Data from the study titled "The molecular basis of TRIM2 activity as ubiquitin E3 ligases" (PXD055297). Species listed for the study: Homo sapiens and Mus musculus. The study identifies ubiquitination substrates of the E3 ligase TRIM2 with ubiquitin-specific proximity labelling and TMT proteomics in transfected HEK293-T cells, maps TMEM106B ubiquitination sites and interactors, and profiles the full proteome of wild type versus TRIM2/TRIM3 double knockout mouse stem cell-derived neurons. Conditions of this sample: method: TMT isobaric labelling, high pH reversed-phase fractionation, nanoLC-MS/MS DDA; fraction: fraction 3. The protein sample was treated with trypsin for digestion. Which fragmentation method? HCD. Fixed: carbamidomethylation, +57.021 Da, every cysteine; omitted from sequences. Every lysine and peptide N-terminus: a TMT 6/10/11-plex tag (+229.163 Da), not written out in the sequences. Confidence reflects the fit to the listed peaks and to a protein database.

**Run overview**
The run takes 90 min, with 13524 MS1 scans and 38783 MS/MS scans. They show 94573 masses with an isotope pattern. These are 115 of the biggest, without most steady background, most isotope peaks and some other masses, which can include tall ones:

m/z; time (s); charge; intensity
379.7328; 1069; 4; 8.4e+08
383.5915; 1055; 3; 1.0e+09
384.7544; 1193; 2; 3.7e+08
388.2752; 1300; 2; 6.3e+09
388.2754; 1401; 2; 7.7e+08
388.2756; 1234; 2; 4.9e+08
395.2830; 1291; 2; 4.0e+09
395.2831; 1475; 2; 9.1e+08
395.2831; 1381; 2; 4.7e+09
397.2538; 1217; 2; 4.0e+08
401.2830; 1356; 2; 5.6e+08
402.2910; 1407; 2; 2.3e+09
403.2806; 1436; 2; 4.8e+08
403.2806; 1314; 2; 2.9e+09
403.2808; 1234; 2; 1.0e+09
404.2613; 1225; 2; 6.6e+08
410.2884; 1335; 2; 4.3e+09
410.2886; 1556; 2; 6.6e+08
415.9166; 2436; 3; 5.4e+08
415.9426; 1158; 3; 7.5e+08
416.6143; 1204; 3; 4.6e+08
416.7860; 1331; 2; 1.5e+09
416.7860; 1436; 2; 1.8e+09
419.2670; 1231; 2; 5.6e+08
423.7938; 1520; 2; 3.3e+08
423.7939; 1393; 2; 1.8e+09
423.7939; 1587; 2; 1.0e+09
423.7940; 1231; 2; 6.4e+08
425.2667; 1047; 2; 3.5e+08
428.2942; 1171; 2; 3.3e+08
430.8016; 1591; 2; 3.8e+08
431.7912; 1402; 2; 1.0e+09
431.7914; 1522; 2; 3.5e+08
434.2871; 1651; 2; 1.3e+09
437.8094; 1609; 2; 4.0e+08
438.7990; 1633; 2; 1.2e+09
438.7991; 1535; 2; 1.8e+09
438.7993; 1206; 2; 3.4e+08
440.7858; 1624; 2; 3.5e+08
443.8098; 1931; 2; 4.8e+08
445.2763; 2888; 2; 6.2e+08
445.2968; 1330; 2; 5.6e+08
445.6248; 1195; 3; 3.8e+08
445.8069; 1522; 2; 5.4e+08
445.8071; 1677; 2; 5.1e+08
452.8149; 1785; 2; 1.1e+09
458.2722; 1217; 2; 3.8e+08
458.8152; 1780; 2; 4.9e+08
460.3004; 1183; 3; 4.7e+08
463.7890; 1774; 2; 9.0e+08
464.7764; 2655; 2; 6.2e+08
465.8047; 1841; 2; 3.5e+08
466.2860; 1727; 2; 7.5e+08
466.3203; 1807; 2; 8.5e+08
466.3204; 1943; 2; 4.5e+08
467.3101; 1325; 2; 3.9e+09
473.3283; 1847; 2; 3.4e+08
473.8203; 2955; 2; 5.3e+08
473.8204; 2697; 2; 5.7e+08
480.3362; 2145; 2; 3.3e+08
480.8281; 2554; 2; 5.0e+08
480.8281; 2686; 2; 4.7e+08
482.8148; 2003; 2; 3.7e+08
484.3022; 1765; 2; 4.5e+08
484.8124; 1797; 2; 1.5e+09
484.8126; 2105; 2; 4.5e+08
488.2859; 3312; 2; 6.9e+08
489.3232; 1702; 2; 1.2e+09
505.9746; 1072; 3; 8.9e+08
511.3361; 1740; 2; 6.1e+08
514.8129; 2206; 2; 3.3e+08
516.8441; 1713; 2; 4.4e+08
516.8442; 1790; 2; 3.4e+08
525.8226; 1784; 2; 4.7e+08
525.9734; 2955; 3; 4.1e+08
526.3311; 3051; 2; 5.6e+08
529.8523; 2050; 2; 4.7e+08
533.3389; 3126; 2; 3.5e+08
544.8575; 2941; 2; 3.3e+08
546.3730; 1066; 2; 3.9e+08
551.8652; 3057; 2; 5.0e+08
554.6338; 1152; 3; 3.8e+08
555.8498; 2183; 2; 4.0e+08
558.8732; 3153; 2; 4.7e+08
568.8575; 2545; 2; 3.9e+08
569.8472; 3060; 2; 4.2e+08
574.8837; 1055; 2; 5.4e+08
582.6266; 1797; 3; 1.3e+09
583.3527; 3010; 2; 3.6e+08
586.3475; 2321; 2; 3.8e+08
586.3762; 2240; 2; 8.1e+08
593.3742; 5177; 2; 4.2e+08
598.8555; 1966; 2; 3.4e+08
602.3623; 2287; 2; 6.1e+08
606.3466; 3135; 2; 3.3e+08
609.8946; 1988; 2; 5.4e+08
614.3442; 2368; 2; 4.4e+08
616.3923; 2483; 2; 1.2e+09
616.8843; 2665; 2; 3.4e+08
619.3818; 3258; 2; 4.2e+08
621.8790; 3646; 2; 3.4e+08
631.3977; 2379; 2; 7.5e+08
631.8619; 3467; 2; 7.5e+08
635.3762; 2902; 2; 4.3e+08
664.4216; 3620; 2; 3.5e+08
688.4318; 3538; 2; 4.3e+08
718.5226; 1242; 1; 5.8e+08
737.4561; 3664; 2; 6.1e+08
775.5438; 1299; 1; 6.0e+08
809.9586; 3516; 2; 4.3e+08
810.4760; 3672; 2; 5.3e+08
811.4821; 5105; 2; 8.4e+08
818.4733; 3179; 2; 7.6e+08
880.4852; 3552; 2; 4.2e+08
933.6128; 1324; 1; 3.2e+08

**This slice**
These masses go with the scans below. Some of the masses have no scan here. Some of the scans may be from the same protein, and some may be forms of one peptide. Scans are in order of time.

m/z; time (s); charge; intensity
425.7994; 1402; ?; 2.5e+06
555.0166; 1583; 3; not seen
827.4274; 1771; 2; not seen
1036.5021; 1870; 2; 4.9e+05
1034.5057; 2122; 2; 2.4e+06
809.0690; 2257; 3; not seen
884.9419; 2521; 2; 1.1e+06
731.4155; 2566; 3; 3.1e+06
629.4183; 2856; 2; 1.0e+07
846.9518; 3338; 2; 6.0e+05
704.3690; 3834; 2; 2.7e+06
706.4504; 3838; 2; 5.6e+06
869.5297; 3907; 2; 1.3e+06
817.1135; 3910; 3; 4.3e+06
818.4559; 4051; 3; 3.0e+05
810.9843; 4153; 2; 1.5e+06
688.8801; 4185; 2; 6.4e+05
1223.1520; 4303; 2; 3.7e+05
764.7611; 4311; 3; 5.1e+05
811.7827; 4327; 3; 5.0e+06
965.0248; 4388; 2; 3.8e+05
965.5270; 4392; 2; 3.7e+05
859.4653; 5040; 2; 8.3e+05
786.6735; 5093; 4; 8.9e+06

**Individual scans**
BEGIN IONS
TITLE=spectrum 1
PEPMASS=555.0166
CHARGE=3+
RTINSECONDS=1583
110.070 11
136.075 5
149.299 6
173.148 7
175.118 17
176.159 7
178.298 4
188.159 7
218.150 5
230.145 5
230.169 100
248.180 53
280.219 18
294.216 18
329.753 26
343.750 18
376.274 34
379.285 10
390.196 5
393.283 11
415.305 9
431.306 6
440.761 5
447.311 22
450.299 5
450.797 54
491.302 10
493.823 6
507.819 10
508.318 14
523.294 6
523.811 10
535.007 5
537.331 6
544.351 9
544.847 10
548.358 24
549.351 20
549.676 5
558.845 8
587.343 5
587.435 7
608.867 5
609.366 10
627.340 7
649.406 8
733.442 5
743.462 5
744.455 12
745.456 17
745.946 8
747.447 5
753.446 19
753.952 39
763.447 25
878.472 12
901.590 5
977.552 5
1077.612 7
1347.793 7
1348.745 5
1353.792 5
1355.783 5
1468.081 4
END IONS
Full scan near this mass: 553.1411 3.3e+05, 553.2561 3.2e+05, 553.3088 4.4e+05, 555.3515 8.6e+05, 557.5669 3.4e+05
Peaks accounted for:
230.169: intact tag
294.216: b1(2+)
343.750: b2(2+)
376.274: y1
393.283: b3(2+)
447.311: y2
450.797: b4(2+)
507.819: b5(2+)
548.358: y3
608.867: b7(2+)
649.406: y4
763.447: y5
878.472: y6
977.552: y7
ID: KVVDNTTAK
Certainty: 0.99
From: Ras-related protein Rab-1B (Rab1b, Q9D1G1) (or a close relative)

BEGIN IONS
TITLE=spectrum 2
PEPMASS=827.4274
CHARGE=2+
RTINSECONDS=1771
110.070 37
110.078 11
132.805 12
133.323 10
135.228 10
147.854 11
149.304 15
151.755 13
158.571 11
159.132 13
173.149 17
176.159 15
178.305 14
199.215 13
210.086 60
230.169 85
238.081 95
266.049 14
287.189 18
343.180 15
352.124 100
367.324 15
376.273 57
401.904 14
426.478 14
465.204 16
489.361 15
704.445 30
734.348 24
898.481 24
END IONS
Peaks accounted for: none
ID: none found

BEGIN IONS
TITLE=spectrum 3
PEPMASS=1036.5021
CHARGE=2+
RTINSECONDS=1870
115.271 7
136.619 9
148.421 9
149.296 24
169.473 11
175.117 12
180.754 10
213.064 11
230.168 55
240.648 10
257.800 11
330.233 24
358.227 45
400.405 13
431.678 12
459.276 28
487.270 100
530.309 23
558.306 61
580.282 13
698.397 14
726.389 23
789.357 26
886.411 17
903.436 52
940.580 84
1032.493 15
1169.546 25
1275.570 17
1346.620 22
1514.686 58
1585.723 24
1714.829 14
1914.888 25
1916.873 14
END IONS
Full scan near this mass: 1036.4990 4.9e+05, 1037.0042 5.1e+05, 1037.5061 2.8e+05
Peaks accounted for:
175.117: y1
230.168: intact tag
330.233: a1
358.227: b1
459.276: a2
487.270: b2
530.309: a3
558.306: b3
698.397: a5
726.389: b5
789.357: y6-NH3
886.411: y7-NH3
903.436: y7
1032.493: y8
1169.546: b10
1275.570: y11
1346.620: y12
1514.686: y14
1585.723: y15
ID: QEAPAAGGEEPW[Trp->Kynurenin]GQQQR
Certainty: 0.80
From: Protein HEXIM1 (Hexim1, Q8R409), if the peptide is right

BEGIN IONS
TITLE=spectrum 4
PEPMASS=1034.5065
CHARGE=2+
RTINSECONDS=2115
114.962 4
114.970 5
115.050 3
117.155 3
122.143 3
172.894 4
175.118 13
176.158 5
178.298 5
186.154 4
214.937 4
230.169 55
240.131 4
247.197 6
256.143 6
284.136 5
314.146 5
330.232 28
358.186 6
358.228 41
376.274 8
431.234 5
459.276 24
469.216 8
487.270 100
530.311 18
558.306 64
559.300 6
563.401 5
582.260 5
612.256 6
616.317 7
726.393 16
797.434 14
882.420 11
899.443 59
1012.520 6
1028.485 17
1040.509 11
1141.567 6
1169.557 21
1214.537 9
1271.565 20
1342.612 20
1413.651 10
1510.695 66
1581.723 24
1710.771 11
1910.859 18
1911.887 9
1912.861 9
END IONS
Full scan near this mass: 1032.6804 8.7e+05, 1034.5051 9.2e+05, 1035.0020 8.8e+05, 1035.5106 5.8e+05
Peaks accounted for:
115.050: int. GG
175.118: y1
230.169: intact tag
240.131: int. APA
256.143: int. PW-CO
284.136: int. PW
314.146: int. GQQ
330.232: a1
358.228: b1
431.234: y3
459.276: a2
469.216: int. PWGQ
487.270: b2
530.311: a3
558.306: b3
559.300: y4
616.317: y5
726.393: b5
797.434: b6
882.420: y7-NH3
899.443: y7
1012.520: a9
1028.485: y8
1040.509: b9
1141.567: a10
1169.557: b10
1214.537: y10
1271.565: y11
1342.612: y12
1413.651: y13
1510.695: y14
1581.723: y15
1710.771: y16
ID: QEAPAAGGEEPWGQQQR
Certainty: 0.99
From: Protein HEXIM1 (Hexim1, Q8R409)

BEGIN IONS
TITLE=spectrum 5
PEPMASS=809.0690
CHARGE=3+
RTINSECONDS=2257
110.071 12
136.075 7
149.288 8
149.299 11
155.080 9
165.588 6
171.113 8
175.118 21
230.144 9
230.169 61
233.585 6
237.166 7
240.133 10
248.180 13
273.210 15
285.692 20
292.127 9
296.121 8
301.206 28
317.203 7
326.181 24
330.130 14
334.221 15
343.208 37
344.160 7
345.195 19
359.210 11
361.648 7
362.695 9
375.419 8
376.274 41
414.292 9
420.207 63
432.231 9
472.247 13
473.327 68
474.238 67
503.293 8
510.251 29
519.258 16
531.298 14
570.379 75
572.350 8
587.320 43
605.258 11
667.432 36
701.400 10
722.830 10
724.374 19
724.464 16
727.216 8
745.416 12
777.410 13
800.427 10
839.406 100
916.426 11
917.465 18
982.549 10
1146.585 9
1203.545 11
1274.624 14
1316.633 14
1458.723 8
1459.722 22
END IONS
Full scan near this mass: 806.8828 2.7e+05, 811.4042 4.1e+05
Peaks accounted for:
110.071: imm H
136.075: imm Y
155.080: int. GP
230.169: intact tag
237.166: y2(2+)
285.692: y3(2+)
292.127: int. YQ
334.221: y4(2+)
359.210: b1
362.695: b4(2+)
376.274: y1
420.207: b5(2+)
473.327: y2
474.238: b2
510.251: b7-H2O(2+)
519.258: b7(2+)
570.379: y3
587.320: b3
605.258: int. PTYQD
667.432: y4
724.374: b4
839.406: b5
982.549: y7
ID: EDIHDPTYQDEEGPPPK
Certainty: 0.99
From: Acyl-CoA desaturase 1 (Scd1, P13516)

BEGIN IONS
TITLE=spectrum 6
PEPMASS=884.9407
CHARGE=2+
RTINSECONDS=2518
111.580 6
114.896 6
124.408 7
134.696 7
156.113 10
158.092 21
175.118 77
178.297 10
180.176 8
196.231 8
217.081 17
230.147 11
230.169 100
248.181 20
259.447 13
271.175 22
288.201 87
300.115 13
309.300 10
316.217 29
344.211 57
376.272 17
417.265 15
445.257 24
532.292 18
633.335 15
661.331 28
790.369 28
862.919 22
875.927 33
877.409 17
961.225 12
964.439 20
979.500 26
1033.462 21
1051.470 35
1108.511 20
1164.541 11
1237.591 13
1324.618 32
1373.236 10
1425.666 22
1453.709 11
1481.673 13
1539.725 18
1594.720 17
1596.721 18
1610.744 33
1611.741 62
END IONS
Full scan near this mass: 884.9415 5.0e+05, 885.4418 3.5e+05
Peaks accounted for:
158.092: y1-NH3
175.118: y1
217.081: int. SE
230.169: intact tag
271.175: y2-NH3
288.201: y2
316.217: a1
344.211: b1
417.265: a2
445.257: b2
532.292: b3
633.335: a4
661.331: b4
790.369: b5
875.927: p-H2O(2+)
877.409: b6
964.439: b7
979.500: y9
1033.462: b8-H2O
1051.470: b8
1164.541: b9
1237.591: y11
1324.618: y12
1425.666: y13
1481.673: b12
ID: NTSEESSSLTSELR
Certainty: 0.99
From: Bromodomain adjacent to zinc finger domain protein 2B (Baz2b, A2AUY4)

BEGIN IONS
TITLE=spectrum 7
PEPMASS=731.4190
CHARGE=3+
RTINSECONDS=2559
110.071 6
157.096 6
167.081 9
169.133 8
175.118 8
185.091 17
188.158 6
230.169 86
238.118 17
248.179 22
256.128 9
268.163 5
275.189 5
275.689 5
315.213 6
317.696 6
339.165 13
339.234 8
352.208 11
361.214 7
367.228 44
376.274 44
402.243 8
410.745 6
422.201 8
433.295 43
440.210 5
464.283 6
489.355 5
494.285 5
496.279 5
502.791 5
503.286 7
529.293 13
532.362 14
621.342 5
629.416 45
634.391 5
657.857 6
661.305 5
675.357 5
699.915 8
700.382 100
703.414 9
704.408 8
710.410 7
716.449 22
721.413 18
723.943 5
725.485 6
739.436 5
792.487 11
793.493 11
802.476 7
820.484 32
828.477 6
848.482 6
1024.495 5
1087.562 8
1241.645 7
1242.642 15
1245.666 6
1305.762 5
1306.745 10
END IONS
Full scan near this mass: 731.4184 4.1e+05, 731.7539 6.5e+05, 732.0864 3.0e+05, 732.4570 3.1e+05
Peaks accounted for:
110.071: imm H
230.169: intact tag
238.118: int. PSA-H2O
256.128: int. PSA
268.163: int. PLG
315.213: y4(2+)
317.696: b4(2+)
339.234: a1
352.208: b5-H2O(2+)
361.214: b5(2+)
367.228: b1
376.274: y1
410.745: b6(2+)
433.295: y2
464.283: b2
502.791: b8(2+)
532.362: y3
629.416: y4
634.391: b4
703.414: b5-H2O
716.449: y5
721.413: b5
792.487: a6
802.476: b6-H2O
820.484: b6
ID: HPLGSVPSATTAQSPVGK
Certainty: 0.99
From: Bromodomain adjacent to zinc finger domain protein 2B (Baz2b, A2AUY4)

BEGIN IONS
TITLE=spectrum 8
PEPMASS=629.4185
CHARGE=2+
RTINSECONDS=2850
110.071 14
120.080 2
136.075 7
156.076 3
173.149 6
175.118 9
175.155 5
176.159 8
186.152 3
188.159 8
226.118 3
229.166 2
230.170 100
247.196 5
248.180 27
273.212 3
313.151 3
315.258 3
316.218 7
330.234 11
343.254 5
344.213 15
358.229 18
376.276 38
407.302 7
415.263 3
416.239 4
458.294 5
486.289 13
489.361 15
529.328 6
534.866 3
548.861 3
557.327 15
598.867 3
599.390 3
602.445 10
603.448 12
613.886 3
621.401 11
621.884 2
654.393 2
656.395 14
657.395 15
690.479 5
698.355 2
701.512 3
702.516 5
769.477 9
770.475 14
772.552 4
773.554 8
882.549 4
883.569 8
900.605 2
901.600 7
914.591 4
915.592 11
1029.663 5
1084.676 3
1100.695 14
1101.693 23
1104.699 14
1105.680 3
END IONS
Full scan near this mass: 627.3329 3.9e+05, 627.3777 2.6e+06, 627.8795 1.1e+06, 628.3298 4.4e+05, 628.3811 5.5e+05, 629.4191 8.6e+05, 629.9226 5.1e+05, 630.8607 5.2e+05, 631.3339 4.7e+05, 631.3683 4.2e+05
Peaks accounted for:
230.170: intact tag
330.234: a1
358.229: b1
376.276: y1
458.294: a2
486.289: b2
489.361: y2
529.328: a3
557.327: b3
602.445: y3
656.395: b4
701.512: y4
769.477: b5
772.552: y5
900.605: y6
ID: QQAVLLK
Certainty: 0.99
From: Bromodomain adjacent to zinc finger domain protein 2B (Baz2b, A2AUY4)

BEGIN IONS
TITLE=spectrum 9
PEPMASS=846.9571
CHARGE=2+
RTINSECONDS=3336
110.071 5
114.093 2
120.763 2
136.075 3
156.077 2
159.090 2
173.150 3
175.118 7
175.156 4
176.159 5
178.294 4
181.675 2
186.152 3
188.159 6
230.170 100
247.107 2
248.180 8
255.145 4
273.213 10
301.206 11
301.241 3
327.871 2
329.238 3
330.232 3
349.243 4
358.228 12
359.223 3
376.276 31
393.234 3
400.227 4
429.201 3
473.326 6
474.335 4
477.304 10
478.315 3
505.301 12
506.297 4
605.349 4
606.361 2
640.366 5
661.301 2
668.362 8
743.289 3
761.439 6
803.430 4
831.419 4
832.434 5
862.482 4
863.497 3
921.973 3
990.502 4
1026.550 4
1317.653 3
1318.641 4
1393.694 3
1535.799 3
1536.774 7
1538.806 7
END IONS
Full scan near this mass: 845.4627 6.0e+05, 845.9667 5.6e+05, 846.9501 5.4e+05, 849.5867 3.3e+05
Peaks accounted for:
136.075: imm Y
230.170: intact tag
273.213: a1
301.206: b1
330.232: a2
358.228: b2
376.276: y1
477.304: a3
505.301: b3
605.349: y3
640.366: a4
668.362: b4
761.439: y5
803.430: a5
831.419: b5
862.482: y6
1317.653: b10
1318.641: y9-NH3
ID: AGFYYTGVNDK
Certainty: 0.99
From: Baculoviral IAP repeat-containing protein 2 (Birc2, Q62210) (or a close relative)

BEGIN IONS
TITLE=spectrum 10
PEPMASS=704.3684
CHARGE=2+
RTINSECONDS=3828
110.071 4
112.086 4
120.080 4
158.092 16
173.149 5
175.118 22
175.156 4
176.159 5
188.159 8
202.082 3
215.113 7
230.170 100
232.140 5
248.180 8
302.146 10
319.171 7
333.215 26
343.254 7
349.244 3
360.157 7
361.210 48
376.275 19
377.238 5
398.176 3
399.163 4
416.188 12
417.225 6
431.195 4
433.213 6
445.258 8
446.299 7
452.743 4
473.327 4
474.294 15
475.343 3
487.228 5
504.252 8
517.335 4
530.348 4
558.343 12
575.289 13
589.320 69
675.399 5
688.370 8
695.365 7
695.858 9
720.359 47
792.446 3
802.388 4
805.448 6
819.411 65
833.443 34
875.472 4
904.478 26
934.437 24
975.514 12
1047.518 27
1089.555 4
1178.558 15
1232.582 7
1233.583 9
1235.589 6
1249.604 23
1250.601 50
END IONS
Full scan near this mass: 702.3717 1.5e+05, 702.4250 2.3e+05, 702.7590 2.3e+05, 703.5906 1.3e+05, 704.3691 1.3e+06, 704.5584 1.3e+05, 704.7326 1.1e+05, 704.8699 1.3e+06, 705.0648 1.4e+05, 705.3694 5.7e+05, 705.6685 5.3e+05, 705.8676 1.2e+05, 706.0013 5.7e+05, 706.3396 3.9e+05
Peaks accounted for:
112.086: imm R-NH3
158.092: y1-NH3
175.118: y1
202.082: int. NS
215.113: y2-NH3
230.170: intact tag
232.140: y2
302.146: y3-NH3
319.171: y3
333.215: a1
360.157: int. IDM
361.210: b1
416.188: y4-NH3
431.195: int. DMLA
433.213: y4
446.299: a2
474.294: b2
487.228: y5-NH3
504.252: y5
575.289: y6
589.320: b3
688.370: y7
695.365: p-H2O(2+)
695.858: p-NH3(2+)
720.359: b4
802.388: y8-NH3
805.448: a5
819.411: y8
833.443: b5
904.478: b6
934.437: y9
975.514: b7
1047.518: y10
1089.555: b8
ID: MIDMLAANSGR
Certainty: 0.99
From: Probable ATP-dependent RNA helicase DDX46 (Ddx46, Q569Z5)

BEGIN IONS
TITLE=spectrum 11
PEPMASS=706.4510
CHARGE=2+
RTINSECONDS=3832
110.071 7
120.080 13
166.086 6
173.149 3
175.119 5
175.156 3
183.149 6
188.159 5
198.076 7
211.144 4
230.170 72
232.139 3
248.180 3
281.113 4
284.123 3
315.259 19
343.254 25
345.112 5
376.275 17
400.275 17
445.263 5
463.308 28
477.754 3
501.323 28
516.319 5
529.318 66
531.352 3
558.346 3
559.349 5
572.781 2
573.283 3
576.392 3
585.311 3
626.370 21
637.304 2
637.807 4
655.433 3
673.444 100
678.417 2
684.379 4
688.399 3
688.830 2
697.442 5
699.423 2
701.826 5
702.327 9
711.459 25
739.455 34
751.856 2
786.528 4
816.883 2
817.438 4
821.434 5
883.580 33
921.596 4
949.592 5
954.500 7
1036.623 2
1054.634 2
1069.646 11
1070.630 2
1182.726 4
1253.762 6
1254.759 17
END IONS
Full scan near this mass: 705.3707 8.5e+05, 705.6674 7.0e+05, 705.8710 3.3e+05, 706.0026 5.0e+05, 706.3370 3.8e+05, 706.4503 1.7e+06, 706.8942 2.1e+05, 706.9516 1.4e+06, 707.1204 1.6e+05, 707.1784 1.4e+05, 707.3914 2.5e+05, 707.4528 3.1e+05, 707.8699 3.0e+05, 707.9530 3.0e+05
Peaks accounted for:
183.149: int. PI-CO
211.144: int. PI
230.170: intact tag
284.123: int. GEP
315.259: a1
343.254: b1
376.275: y1
400.275: b2
463.308: y2
501.323: a3
529.318: b3
576.392: y3
626.370: b4
655.433: y4-H2O
673.444: y4
697.442: p-H2O(2+)
711.459: a5
739.455: b5
786.528: y5
883.580: y6
921.596: a7
949.592: b7
1036.623: b8
1069.646: y8
ID: LGEPIPISK
Certainty: 0.99
From: Fumarylacetoacetase (FAH, P16930, Homo sapiens)

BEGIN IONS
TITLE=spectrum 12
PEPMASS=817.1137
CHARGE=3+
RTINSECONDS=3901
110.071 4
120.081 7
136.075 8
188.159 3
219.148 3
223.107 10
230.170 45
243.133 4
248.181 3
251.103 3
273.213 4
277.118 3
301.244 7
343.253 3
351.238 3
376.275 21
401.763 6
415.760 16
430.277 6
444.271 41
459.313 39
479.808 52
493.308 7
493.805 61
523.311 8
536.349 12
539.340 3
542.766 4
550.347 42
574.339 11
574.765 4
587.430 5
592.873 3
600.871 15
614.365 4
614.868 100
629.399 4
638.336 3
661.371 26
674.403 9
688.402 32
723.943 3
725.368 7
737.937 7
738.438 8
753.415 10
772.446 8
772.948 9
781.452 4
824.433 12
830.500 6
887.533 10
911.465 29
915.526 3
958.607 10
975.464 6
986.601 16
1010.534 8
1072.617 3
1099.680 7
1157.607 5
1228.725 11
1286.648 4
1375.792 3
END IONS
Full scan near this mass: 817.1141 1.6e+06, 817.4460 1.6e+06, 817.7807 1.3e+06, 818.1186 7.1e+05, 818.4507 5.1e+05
Peaks accounted for:
120.081: imm F
136.075: imm Y
223.107: int. SY-CO
230.170: intact tag
243.133: int. IE
251.103: int. SY
277.118: int. EF
351.238: b2(2+)
376.275: y1
415.760: b3(2+)
444.271: b4(2+)
459.313: y2-CH4SO
493.805: b5(2+)
523.311: y2
550.347: b6(2+)
574.339: y3-CH4SO
587.430: b1
614.868: b7(2+)
638.336: y3
661.371: y4-CH4SO
688.402: b8(2+)
725.368: y4
737.937: b9(2+)
738.438: b9(2+) 13C
772.446: b10-H2O(2+)
772.948: b10-H2O(2+) 13C
781.452: b10(2+)
824.433: y5-CH4SO
887.533: b4
911.465: y6-CH4SO
958.607: a5
975.464: y6
986.601: b5
1010.534: y7-CH4SO
1099.680: b6
1157.607: y8-CH4SO
1228.725: b7
1286.648: y9-CH4SO
1375.792: b8
ID: KNEGVIEFVSYSDM[Oxidation]K
Certainty: 0.99
From: Serine/arginine-rich splicing factor 4 (Srsf4, Q8VE97)

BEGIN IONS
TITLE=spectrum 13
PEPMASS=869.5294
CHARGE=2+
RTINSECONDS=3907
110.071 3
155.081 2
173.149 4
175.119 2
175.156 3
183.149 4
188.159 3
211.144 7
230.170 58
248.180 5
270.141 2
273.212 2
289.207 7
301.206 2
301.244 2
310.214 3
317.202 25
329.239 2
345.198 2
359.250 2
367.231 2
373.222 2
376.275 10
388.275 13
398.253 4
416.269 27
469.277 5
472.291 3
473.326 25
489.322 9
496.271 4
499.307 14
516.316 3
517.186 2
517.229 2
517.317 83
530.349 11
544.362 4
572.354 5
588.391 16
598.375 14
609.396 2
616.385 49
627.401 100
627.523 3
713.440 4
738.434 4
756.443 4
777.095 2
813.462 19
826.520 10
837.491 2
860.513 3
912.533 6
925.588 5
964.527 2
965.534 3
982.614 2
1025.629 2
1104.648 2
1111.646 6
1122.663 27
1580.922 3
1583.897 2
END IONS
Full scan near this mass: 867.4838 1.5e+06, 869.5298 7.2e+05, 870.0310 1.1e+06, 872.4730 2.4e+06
Peaks accounted for:
155.081: int. PG
183.149: int. PL-CO
211.144: int. PL
230.170: intact tag
289.207: a1
310.214: int. VPL
317.202: b1
359.250: y1-NH3
367.231: int. PLVG
376.275: y1
388.275: a2
416.269: b2
473.326: y2
489.322: a3
499.307: b3-H2O
517.317: b3
530.349: y3
588.391: a4
598.375: b4-H2O
616.385: b4
627.401: y4
713.440: b5
738.434: y5-H2O
756.443: y5
813.462: y6
826.520: b6
912.533: y7
925.588: b7
982.614: b8
1111.646: b9
1122.663: y9
ID: SVTVPLVGEPGPK
Certainty: 0.99
From: Vacuolar protein sorting-associated protein 72 homolog (Vps72, Q62481)

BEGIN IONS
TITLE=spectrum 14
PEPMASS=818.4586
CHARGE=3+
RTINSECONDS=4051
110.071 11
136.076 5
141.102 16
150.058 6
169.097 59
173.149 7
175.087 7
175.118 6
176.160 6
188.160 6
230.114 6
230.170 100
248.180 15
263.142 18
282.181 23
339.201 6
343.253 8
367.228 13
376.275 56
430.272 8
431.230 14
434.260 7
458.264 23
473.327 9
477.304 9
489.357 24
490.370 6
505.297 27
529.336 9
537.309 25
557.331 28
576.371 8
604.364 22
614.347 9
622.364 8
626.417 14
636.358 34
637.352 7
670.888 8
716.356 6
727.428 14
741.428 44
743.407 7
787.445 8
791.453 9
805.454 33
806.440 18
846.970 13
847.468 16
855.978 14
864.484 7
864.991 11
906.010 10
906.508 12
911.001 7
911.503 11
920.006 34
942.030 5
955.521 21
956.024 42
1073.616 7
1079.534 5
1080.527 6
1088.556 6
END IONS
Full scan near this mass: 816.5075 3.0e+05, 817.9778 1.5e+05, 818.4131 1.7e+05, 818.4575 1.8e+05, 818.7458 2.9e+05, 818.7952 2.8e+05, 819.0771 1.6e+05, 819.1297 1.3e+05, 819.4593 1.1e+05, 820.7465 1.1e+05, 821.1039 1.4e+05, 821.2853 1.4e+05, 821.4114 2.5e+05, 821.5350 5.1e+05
Peaks accounted for:
110.071: imm H
136.076: imm Y
150.058: y1
230.170: intact tag
263.142: y2
282.181: int. AIP
339.201: int. PIQ
367.228: b1
431.230: y4
537.309: b5(2+)
636.358: b7(2+)
716.356: b4
741.428: b9(2+)
743.407: y7
805.454: b10(2+)
846.970: b11-H2O(2+)
847.468: b11-NH3(2+)
855.978: b11(2+)
911.001: b12-H2O(2+)
911.503: b12-NH3(2+)
920.006: b12(2+)
955.521: b13(2+)
956.024: b13(2+) 13C
1073.616: b5
ID: HGYEKPTPIQTQAIPAIM
Certainty: 0.99
From: Probable ATP-dependent RNA helicase DDX46 (Ddx46, Q569Z5)

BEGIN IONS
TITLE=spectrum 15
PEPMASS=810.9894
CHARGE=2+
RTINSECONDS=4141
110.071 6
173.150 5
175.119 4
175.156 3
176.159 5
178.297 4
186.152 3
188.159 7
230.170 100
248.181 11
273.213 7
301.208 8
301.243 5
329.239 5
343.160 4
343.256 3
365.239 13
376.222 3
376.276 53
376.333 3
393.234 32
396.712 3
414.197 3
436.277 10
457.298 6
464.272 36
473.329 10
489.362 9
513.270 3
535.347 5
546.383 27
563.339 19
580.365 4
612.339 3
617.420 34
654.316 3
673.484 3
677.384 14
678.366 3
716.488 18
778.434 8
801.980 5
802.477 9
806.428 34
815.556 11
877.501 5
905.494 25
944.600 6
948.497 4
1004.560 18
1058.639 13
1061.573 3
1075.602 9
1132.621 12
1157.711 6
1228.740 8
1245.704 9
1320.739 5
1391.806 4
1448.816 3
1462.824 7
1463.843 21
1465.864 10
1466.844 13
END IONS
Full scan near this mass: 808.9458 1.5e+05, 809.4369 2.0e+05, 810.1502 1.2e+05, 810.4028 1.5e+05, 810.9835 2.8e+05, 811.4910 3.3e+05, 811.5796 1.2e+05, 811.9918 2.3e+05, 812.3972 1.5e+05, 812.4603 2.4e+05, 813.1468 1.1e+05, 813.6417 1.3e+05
Peaks accounted for:
230.170: intact tag
343.160: int. VNE
365.239: a1
376.276: y1
393.234: b1
414.197: int. AVNE
436.277: a2
464.272: b2
489.362: y2
535.347: a3
546.383: y3
563.339: b3
617.420: y4
677.384: b4
716.488: y5
778.434: a5
801.980: p-H2O(2+)
802.477: p-NH3(2+)
806.428: b5
815.556: y6
877.501: a6
905.494: b6
944.600: y7
1004.560: b7
1058.639: y8
1075.602: b8
1132.621: b9
1157.711: y9
1228.740: y10
1245.704: b10
ID: YAVNEVVAGIK
Certainty: 0.99
From: Mortality factor 4-like protein 1 (Morf4l1, P60762) (or a close relative)

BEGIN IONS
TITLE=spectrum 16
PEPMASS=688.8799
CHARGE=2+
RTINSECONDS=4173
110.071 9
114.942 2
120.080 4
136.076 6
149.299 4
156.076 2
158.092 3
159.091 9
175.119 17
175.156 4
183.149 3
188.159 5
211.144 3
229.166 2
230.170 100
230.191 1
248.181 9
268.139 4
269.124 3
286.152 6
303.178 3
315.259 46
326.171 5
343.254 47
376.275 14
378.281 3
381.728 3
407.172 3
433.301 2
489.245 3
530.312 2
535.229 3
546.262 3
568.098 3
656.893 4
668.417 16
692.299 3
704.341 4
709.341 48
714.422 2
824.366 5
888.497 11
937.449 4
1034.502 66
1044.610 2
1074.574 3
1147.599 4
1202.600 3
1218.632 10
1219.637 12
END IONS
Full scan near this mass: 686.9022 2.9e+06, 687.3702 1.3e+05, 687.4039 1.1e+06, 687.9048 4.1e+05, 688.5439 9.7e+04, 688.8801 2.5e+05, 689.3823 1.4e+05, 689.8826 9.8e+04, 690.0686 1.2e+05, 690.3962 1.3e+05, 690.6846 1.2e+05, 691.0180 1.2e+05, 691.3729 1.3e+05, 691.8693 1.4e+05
Peaks accounted for:
136.076: imm Y
158.092: y1-NH3
159.091: imm W
175.119: y1
183.149: int. PL-CO
211.144: int. PL
230.170: intact tag
286.152: y2-NH3
303.178: y2
315.259: a1
326.171: int. PLD
343.254: b1
407.172: int. YGW
535.229: int. YGWQ
668.417: b4
709.341: y5
824.366: y6
888.497: b6
937.449: y7
1034.502: y8
1074.574: b7
ID: IPLDYGWQR
Certainty: 0.99
From: Bromodomain adjacent to zinc finger domain protein 2B (Baz2b, A2AUY4)

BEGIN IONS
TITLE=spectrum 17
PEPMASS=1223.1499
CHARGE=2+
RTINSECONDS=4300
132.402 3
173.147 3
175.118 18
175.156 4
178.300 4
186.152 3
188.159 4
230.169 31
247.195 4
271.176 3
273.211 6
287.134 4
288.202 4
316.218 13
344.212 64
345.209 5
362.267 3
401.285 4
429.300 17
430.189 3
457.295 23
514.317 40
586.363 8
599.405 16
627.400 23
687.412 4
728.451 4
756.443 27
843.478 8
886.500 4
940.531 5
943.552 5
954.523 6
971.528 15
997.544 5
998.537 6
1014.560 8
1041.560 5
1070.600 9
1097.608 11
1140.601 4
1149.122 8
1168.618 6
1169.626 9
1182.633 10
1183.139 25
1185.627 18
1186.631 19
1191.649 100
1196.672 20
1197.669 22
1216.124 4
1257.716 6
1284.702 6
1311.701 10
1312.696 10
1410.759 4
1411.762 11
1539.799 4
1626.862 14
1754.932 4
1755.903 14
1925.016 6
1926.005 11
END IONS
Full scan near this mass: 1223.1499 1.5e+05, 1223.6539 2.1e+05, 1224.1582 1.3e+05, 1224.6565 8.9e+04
Peaks accounted for:
175.118: y1
230.169: intact tag
271.176: y2-NH3
287.134: int. ATN
288.202: y2
316.218: a1
344.212: b1
401.285: y3
429.300: a2
430.189: int. SQVD
457.295: b2
514.317: b3
586.363: y5
599.405: a4
627.400: b4
687.412: y6
728.451: a5
756.443: b5
843.478: b6
886.500: y8
971.528: b7
997.544: y9-NH3
1014.560: y9
1070.600: b8
1097.608: y10-CH4SO
1185.627: b9
1186.631: b9 13C
1196.672: y11-CH4SO
1197.669: y11-CH4SO 13C
1284.702: b10
1311.701: y12-CH4SO
1312.696: y12-CH4SO 13C
1410.759: y13-CH4SO
ID: NLGIESQVDVM[Oxidation]QQATNAILR
Certainty: 0.99
From: Probable ATP-dependent RNA helicase DDX46 (Ddx46, Q569Z5)

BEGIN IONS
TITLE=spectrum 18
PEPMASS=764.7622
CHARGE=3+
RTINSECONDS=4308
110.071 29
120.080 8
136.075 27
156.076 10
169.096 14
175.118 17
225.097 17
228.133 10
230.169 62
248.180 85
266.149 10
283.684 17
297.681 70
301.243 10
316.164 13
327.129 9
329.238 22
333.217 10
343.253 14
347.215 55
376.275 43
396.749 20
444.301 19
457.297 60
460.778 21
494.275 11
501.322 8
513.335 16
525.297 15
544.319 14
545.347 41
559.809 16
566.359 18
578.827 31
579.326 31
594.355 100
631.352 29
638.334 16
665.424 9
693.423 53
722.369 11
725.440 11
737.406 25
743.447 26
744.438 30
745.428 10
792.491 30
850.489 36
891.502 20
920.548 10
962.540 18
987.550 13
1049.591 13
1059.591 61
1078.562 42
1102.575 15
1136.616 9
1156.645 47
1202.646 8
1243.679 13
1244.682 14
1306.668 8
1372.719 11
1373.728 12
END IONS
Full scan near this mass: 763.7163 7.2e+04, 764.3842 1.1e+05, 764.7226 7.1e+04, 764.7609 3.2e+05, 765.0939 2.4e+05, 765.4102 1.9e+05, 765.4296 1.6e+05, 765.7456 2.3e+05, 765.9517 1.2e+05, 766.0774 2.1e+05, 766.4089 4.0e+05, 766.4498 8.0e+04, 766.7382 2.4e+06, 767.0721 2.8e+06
Peaks accounted for:
110.071: imm H
120.080: imm F
169.096: int. PA
175.118: y1
228.133: int. VQ
230.169: intact tag
266.149: int. PPA
297.681: b3(2+)
301.243: a1
316.164: int. PAF
329.238: b1
347.215: b4(2+)
396.749: b5(2+)
457.297: b2
460.778: b6(2+)
525.297: b7(2+)
544.319: y5
559.809: b8-H2O(2+)
566.359: a3
578.827: y11(2+)
579.326: y11(2+) 13C
594.355: b3
631.352: y6
665.424: a4
693.423: b4
744.438: y7
792.491: b5
891.502: y8
920.548: b6
962.540: y9
1049.591: b7
1059.591: y10
1136.616: b8
1156.645: y11
1243.679: y12
1244.682: y12 13C
1372.719: y13
1373.728: y13 13C
ID: VQHVVQESPPAFLSGLAQR
Certainty: 0.99
From: General transcription and DNA repair factor IIH helicase subunit XPD (Ercc2, O08811)

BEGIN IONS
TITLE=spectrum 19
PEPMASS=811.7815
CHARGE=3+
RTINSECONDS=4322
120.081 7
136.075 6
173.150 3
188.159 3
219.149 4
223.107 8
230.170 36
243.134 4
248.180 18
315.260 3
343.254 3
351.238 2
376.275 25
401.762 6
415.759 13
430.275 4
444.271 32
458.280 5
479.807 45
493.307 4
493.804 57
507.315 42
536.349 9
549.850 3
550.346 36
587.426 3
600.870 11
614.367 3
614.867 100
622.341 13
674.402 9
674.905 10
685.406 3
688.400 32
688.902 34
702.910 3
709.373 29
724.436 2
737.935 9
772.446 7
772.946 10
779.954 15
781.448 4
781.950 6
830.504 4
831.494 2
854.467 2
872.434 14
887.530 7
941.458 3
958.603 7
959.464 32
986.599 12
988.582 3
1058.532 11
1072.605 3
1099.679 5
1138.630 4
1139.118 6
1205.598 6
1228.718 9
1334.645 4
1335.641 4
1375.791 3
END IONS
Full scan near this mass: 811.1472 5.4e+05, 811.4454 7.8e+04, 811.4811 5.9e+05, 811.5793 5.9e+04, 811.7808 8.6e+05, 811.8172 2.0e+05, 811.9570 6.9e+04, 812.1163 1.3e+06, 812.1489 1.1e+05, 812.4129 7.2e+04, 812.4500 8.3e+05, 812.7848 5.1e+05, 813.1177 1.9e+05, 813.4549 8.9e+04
Compared with scan 12, the neutral mass is about 16.00 Da lighter. Recurring here: scan 12's b6(2+), b7, b7(2+), b8, b8(2+), b9(2+), b10(2+) and y1. Moved by the same mass: that scan's y2 to 507.315, y3 to 622.341, y4 to 709.373, y6 to 959.464.
Peaks accounted for:
120.081: imm F
136.075: imm Y
230.170: intact tag
243.134: int. IE
351.238: b2(2+)
376.275: y1
415.759: b3(2+)
444.271: b4(2+)
493.804: b5(2+)
507.315: y2
550.346: b6(2+)
587.426: b1
614.867: b7(2+)
622.341: y3
688.400: b8(2+)
688.902: b8(2+) 13C
709.373: y4
737.935: b9(2+)
772.446: b10-H2O(2+)
772.946: b10-H2O(2+) 13C
781.448: b10(2+)
781.950: b10(2+) 13C
830.504: b3
854.467: b11-NH3(2+)
872.434: y5
887.530: b4
941.458: y6-H2O
958.603: a5
959.464: y6
986.599: b5
1058.532: y7
1099.679: b6
1205.598: y8
1228.718: b7
1334.645: y9
1335.641: y9 13C
1375.791: b8
ID: KNEGVIEFVSYSDMK
Certainty: 0.99
From: Serine/arginine-rich splicing factor 4 (Srsf4, Q8VE97)

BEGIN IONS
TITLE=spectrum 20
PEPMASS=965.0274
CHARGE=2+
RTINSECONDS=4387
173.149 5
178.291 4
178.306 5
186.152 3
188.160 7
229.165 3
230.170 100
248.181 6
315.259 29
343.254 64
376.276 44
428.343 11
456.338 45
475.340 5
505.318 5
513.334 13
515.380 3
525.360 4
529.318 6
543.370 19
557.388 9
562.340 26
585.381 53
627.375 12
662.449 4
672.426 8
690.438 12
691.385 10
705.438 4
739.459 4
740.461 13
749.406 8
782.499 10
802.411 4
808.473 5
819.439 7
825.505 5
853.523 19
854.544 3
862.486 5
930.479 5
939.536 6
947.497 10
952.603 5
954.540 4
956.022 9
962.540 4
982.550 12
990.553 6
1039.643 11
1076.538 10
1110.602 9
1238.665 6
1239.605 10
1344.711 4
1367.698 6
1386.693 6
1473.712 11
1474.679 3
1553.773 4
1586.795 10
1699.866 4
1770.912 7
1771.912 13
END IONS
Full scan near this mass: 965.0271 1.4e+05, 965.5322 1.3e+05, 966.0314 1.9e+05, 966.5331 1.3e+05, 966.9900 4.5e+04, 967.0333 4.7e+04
Peaks accounted for:
230.170: intact tag
315.259: a1
343.254: b1
376.276: y1
428.343: a2
456.338: b2
505.318: y2
515.380: a3
525.360: b3-H2O
543.370: b3
562.340: y3
672.426: b4-H2O
690.438: b4
691.385: y4
802.411: y5-NH3
819.439: y5
930.479: y6-NH3
947.497: y6
956.022: p-H2O(2+)
982.550: b6
1076.538: y7
1110.602: b7
1238.665: b8
1239.605: y8
1367.698: b9
1386.693: y9
1473.712: y10
1553.773: b11
1586.795: y11
ID: LLSFYEQQEGEK
Certainty: 0.90
From: General transcription and DNA repair factor IIH helicase subunit XPD (Ercc2, O08811)

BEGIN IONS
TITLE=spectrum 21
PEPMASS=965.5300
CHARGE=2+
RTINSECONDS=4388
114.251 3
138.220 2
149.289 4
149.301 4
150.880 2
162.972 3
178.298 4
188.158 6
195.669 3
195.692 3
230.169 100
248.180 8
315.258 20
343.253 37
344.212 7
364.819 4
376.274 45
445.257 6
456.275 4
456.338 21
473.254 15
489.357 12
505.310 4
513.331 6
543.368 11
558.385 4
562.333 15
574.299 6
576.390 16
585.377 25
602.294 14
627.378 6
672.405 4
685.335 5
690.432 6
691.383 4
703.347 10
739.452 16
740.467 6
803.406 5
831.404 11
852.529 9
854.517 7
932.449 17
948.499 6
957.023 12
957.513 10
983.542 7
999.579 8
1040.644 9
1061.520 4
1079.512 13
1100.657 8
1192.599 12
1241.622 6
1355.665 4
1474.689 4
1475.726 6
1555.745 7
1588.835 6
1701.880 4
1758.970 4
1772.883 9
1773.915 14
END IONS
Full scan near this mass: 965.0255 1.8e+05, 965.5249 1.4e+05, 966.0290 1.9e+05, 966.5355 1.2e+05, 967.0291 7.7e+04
Peaks accounted for:
230.169: intact tag
315.258: a1
343.253: b1
376.274: y1
456.338: b2
505.310: y2
543.368: b3
562.333: y3
685.335: y9-NH3(2+)
690.432: b4
691.383: y4
ID: LLSFYEQQEGEK at M+1
Certainty: 0.80
Next best: LLSFYEQQ[Deamidated]EGEK (confidence 0.05)
Deamidation and a 13C precursor both add about 1 Da.
From: General transcription and DNA repair factor IIH helicase subunit XPD (Ercc2, O08811)

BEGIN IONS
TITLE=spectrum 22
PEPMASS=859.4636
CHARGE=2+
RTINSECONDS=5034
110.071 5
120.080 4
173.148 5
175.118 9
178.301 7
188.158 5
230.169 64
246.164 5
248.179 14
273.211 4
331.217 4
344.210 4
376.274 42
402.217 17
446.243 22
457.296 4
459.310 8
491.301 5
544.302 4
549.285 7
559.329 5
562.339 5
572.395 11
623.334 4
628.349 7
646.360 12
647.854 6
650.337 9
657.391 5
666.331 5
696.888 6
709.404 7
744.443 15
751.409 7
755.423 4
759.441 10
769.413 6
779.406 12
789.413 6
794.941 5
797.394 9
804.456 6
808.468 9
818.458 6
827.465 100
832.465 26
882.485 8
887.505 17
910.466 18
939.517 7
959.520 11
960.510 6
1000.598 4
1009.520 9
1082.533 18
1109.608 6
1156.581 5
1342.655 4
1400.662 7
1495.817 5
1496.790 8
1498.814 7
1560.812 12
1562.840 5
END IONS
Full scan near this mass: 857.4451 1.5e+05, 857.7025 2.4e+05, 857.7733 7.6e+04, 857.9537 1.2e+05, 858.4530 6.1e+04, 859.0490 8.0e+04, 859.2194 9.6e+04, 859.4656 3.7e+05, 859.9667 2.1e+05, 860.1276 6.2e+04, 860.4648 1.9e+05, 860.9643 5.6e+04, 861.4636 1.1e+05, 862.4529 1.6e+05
Peaks accounted for:
120.080: imm F
230.169: intact tag
331.217: b1
376.274: y1
446.243: b2
491.301: y2
562.339: y3
666.331: b4
709.404: y4
779.406: b5
808.468: y5
910.466: b6
939.517: y6
1009.520: b7
1109.608: y8
1156.581: b8
1342.655: b10
ID: TDYGLMVFADK
Certainty: 0.99
From: General transcription and DNA repair factor IIH helicase subunit XPD (Ercc2, O08811)

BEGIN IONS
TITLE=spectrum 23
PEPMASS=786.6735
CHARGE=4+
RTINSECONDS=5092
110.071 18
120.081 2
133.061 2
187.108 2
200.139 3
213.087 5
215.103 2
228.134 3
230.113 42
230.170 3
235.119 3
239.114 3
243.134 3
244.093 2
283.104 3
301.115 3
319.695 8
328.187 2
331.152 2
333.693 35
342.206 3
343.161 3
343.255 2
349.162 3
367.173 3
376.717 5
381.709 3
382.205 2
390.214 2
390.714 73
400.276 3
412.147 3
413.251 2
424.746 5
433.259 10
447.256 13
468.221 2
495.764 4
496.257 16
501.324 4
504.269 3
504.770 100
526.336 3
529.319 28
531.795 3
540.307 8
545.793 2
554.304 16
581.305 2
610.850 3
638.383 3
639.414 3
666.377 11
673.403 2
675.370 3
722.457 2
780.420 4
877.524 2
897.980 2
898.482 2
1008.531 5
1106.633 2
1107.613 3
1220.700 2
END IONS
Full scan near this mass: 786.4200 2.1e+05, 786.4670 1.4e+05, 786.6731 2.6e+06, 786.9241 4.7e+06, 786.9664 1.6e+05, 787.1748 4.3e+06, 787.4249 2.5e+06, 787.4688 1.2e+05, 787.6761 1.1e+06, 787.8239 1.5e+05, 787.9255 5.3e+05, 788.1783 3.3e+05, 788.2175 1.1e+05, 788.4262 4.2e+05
Peaks accounted for: none
ID: no peptide assigned

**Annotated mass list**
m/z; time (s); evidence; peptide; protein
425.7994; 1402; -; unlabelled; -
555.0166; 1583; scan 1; KVVDNTTAK; Rab1b (or a close relative)
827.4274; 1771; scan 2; unlabelled; -
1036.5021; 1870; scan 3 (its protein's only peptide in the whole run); QEAPAAGGEEPW[Trp->Kynurenin]GQQQR (uncertain); Hexim1, if the peptide is right (rests on one peptide)
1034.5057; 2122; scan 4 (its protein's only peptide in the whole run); QEAPAAGGEEPWGQQQR; Hexim1 (rests on one peptide)
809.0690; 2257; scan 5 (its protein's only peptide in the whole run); EDIHDPTYQDEEGPPPK; Scd1 (rests on one peptide)
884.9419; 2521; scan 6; NTSEESSSLTSELR; Baz2b
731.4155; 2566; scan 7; HPLGSVPSATTAQSPVGK; Baz2b
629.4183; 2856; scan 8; QQAVLLK; Baz2b
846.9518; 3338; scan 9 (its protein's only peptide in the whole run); AGFYYTGVNDK; Birc2 (or a close relative) (rests on one peptide)
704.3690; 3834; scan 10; MIDMLAANSGR; Ddx46
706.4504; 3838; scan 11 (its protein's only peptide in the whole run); LGEPIPISK; FAH (rests on one peptide)
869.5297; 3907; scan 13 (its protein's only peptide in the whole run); SVTVPLVGEPGPK; Vps72 (rests on one peptide)
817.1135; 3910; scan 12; KNEGVIEFVSYSDM[Oxidation]K; Srsf4
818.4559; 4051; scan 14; HGYEKPTPIQTQAIPAIM; Ddx46
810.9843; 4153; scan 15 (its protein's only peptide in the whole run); YAVNEVVAGIK; Morf4l1 (or a close relative) (rests on one peptide)
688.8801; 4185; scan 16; IPLDYGWQR; Baz2b
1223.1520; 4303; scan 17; NLGIESQVDVM[Oxidation]QQATNAILR; Ddx46
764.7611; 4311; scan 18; VQHVVQESPPAFLSGLAQR; Ercc2
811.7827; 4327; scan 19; KNEGVIEFVSYSDMK; Srsf4
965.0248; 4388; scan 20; LLSFYEQQEGEK; Ercc2
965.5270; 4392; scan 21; LLSFYEQQEGEK at M+1 (uncertain); Ercc2
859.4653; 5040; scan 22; TDYGLMVFADK; Ercc2
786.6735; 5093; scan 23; unlabelled; -

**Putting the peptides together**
- Scans 6, 7, 8 and 16: 4 peptides of Bromodomain adjacent to zinc finger domain protein 2B (Baz2b, A2AUY4). These scans cover residues 368-381, 698-706, 912-918 and 1424-1441 of its 2123 residues.
- Scans 10, 14 and 17: 3 peptides of Probable ATP-dependent RNA helicase DDX46 (Ddx46, Q569Z5). These scans cover residues 390-407, 506-516 and 864-883 of its 1032 residues.
- Scans 18, 20, 21 and 22: 3 peptides of General transcription and DNA repair factor IIH helicase subunit XPD (Ercc2, O08811). These scans cover residues 90-101, 346-364 and 672-682 of its 760 residues.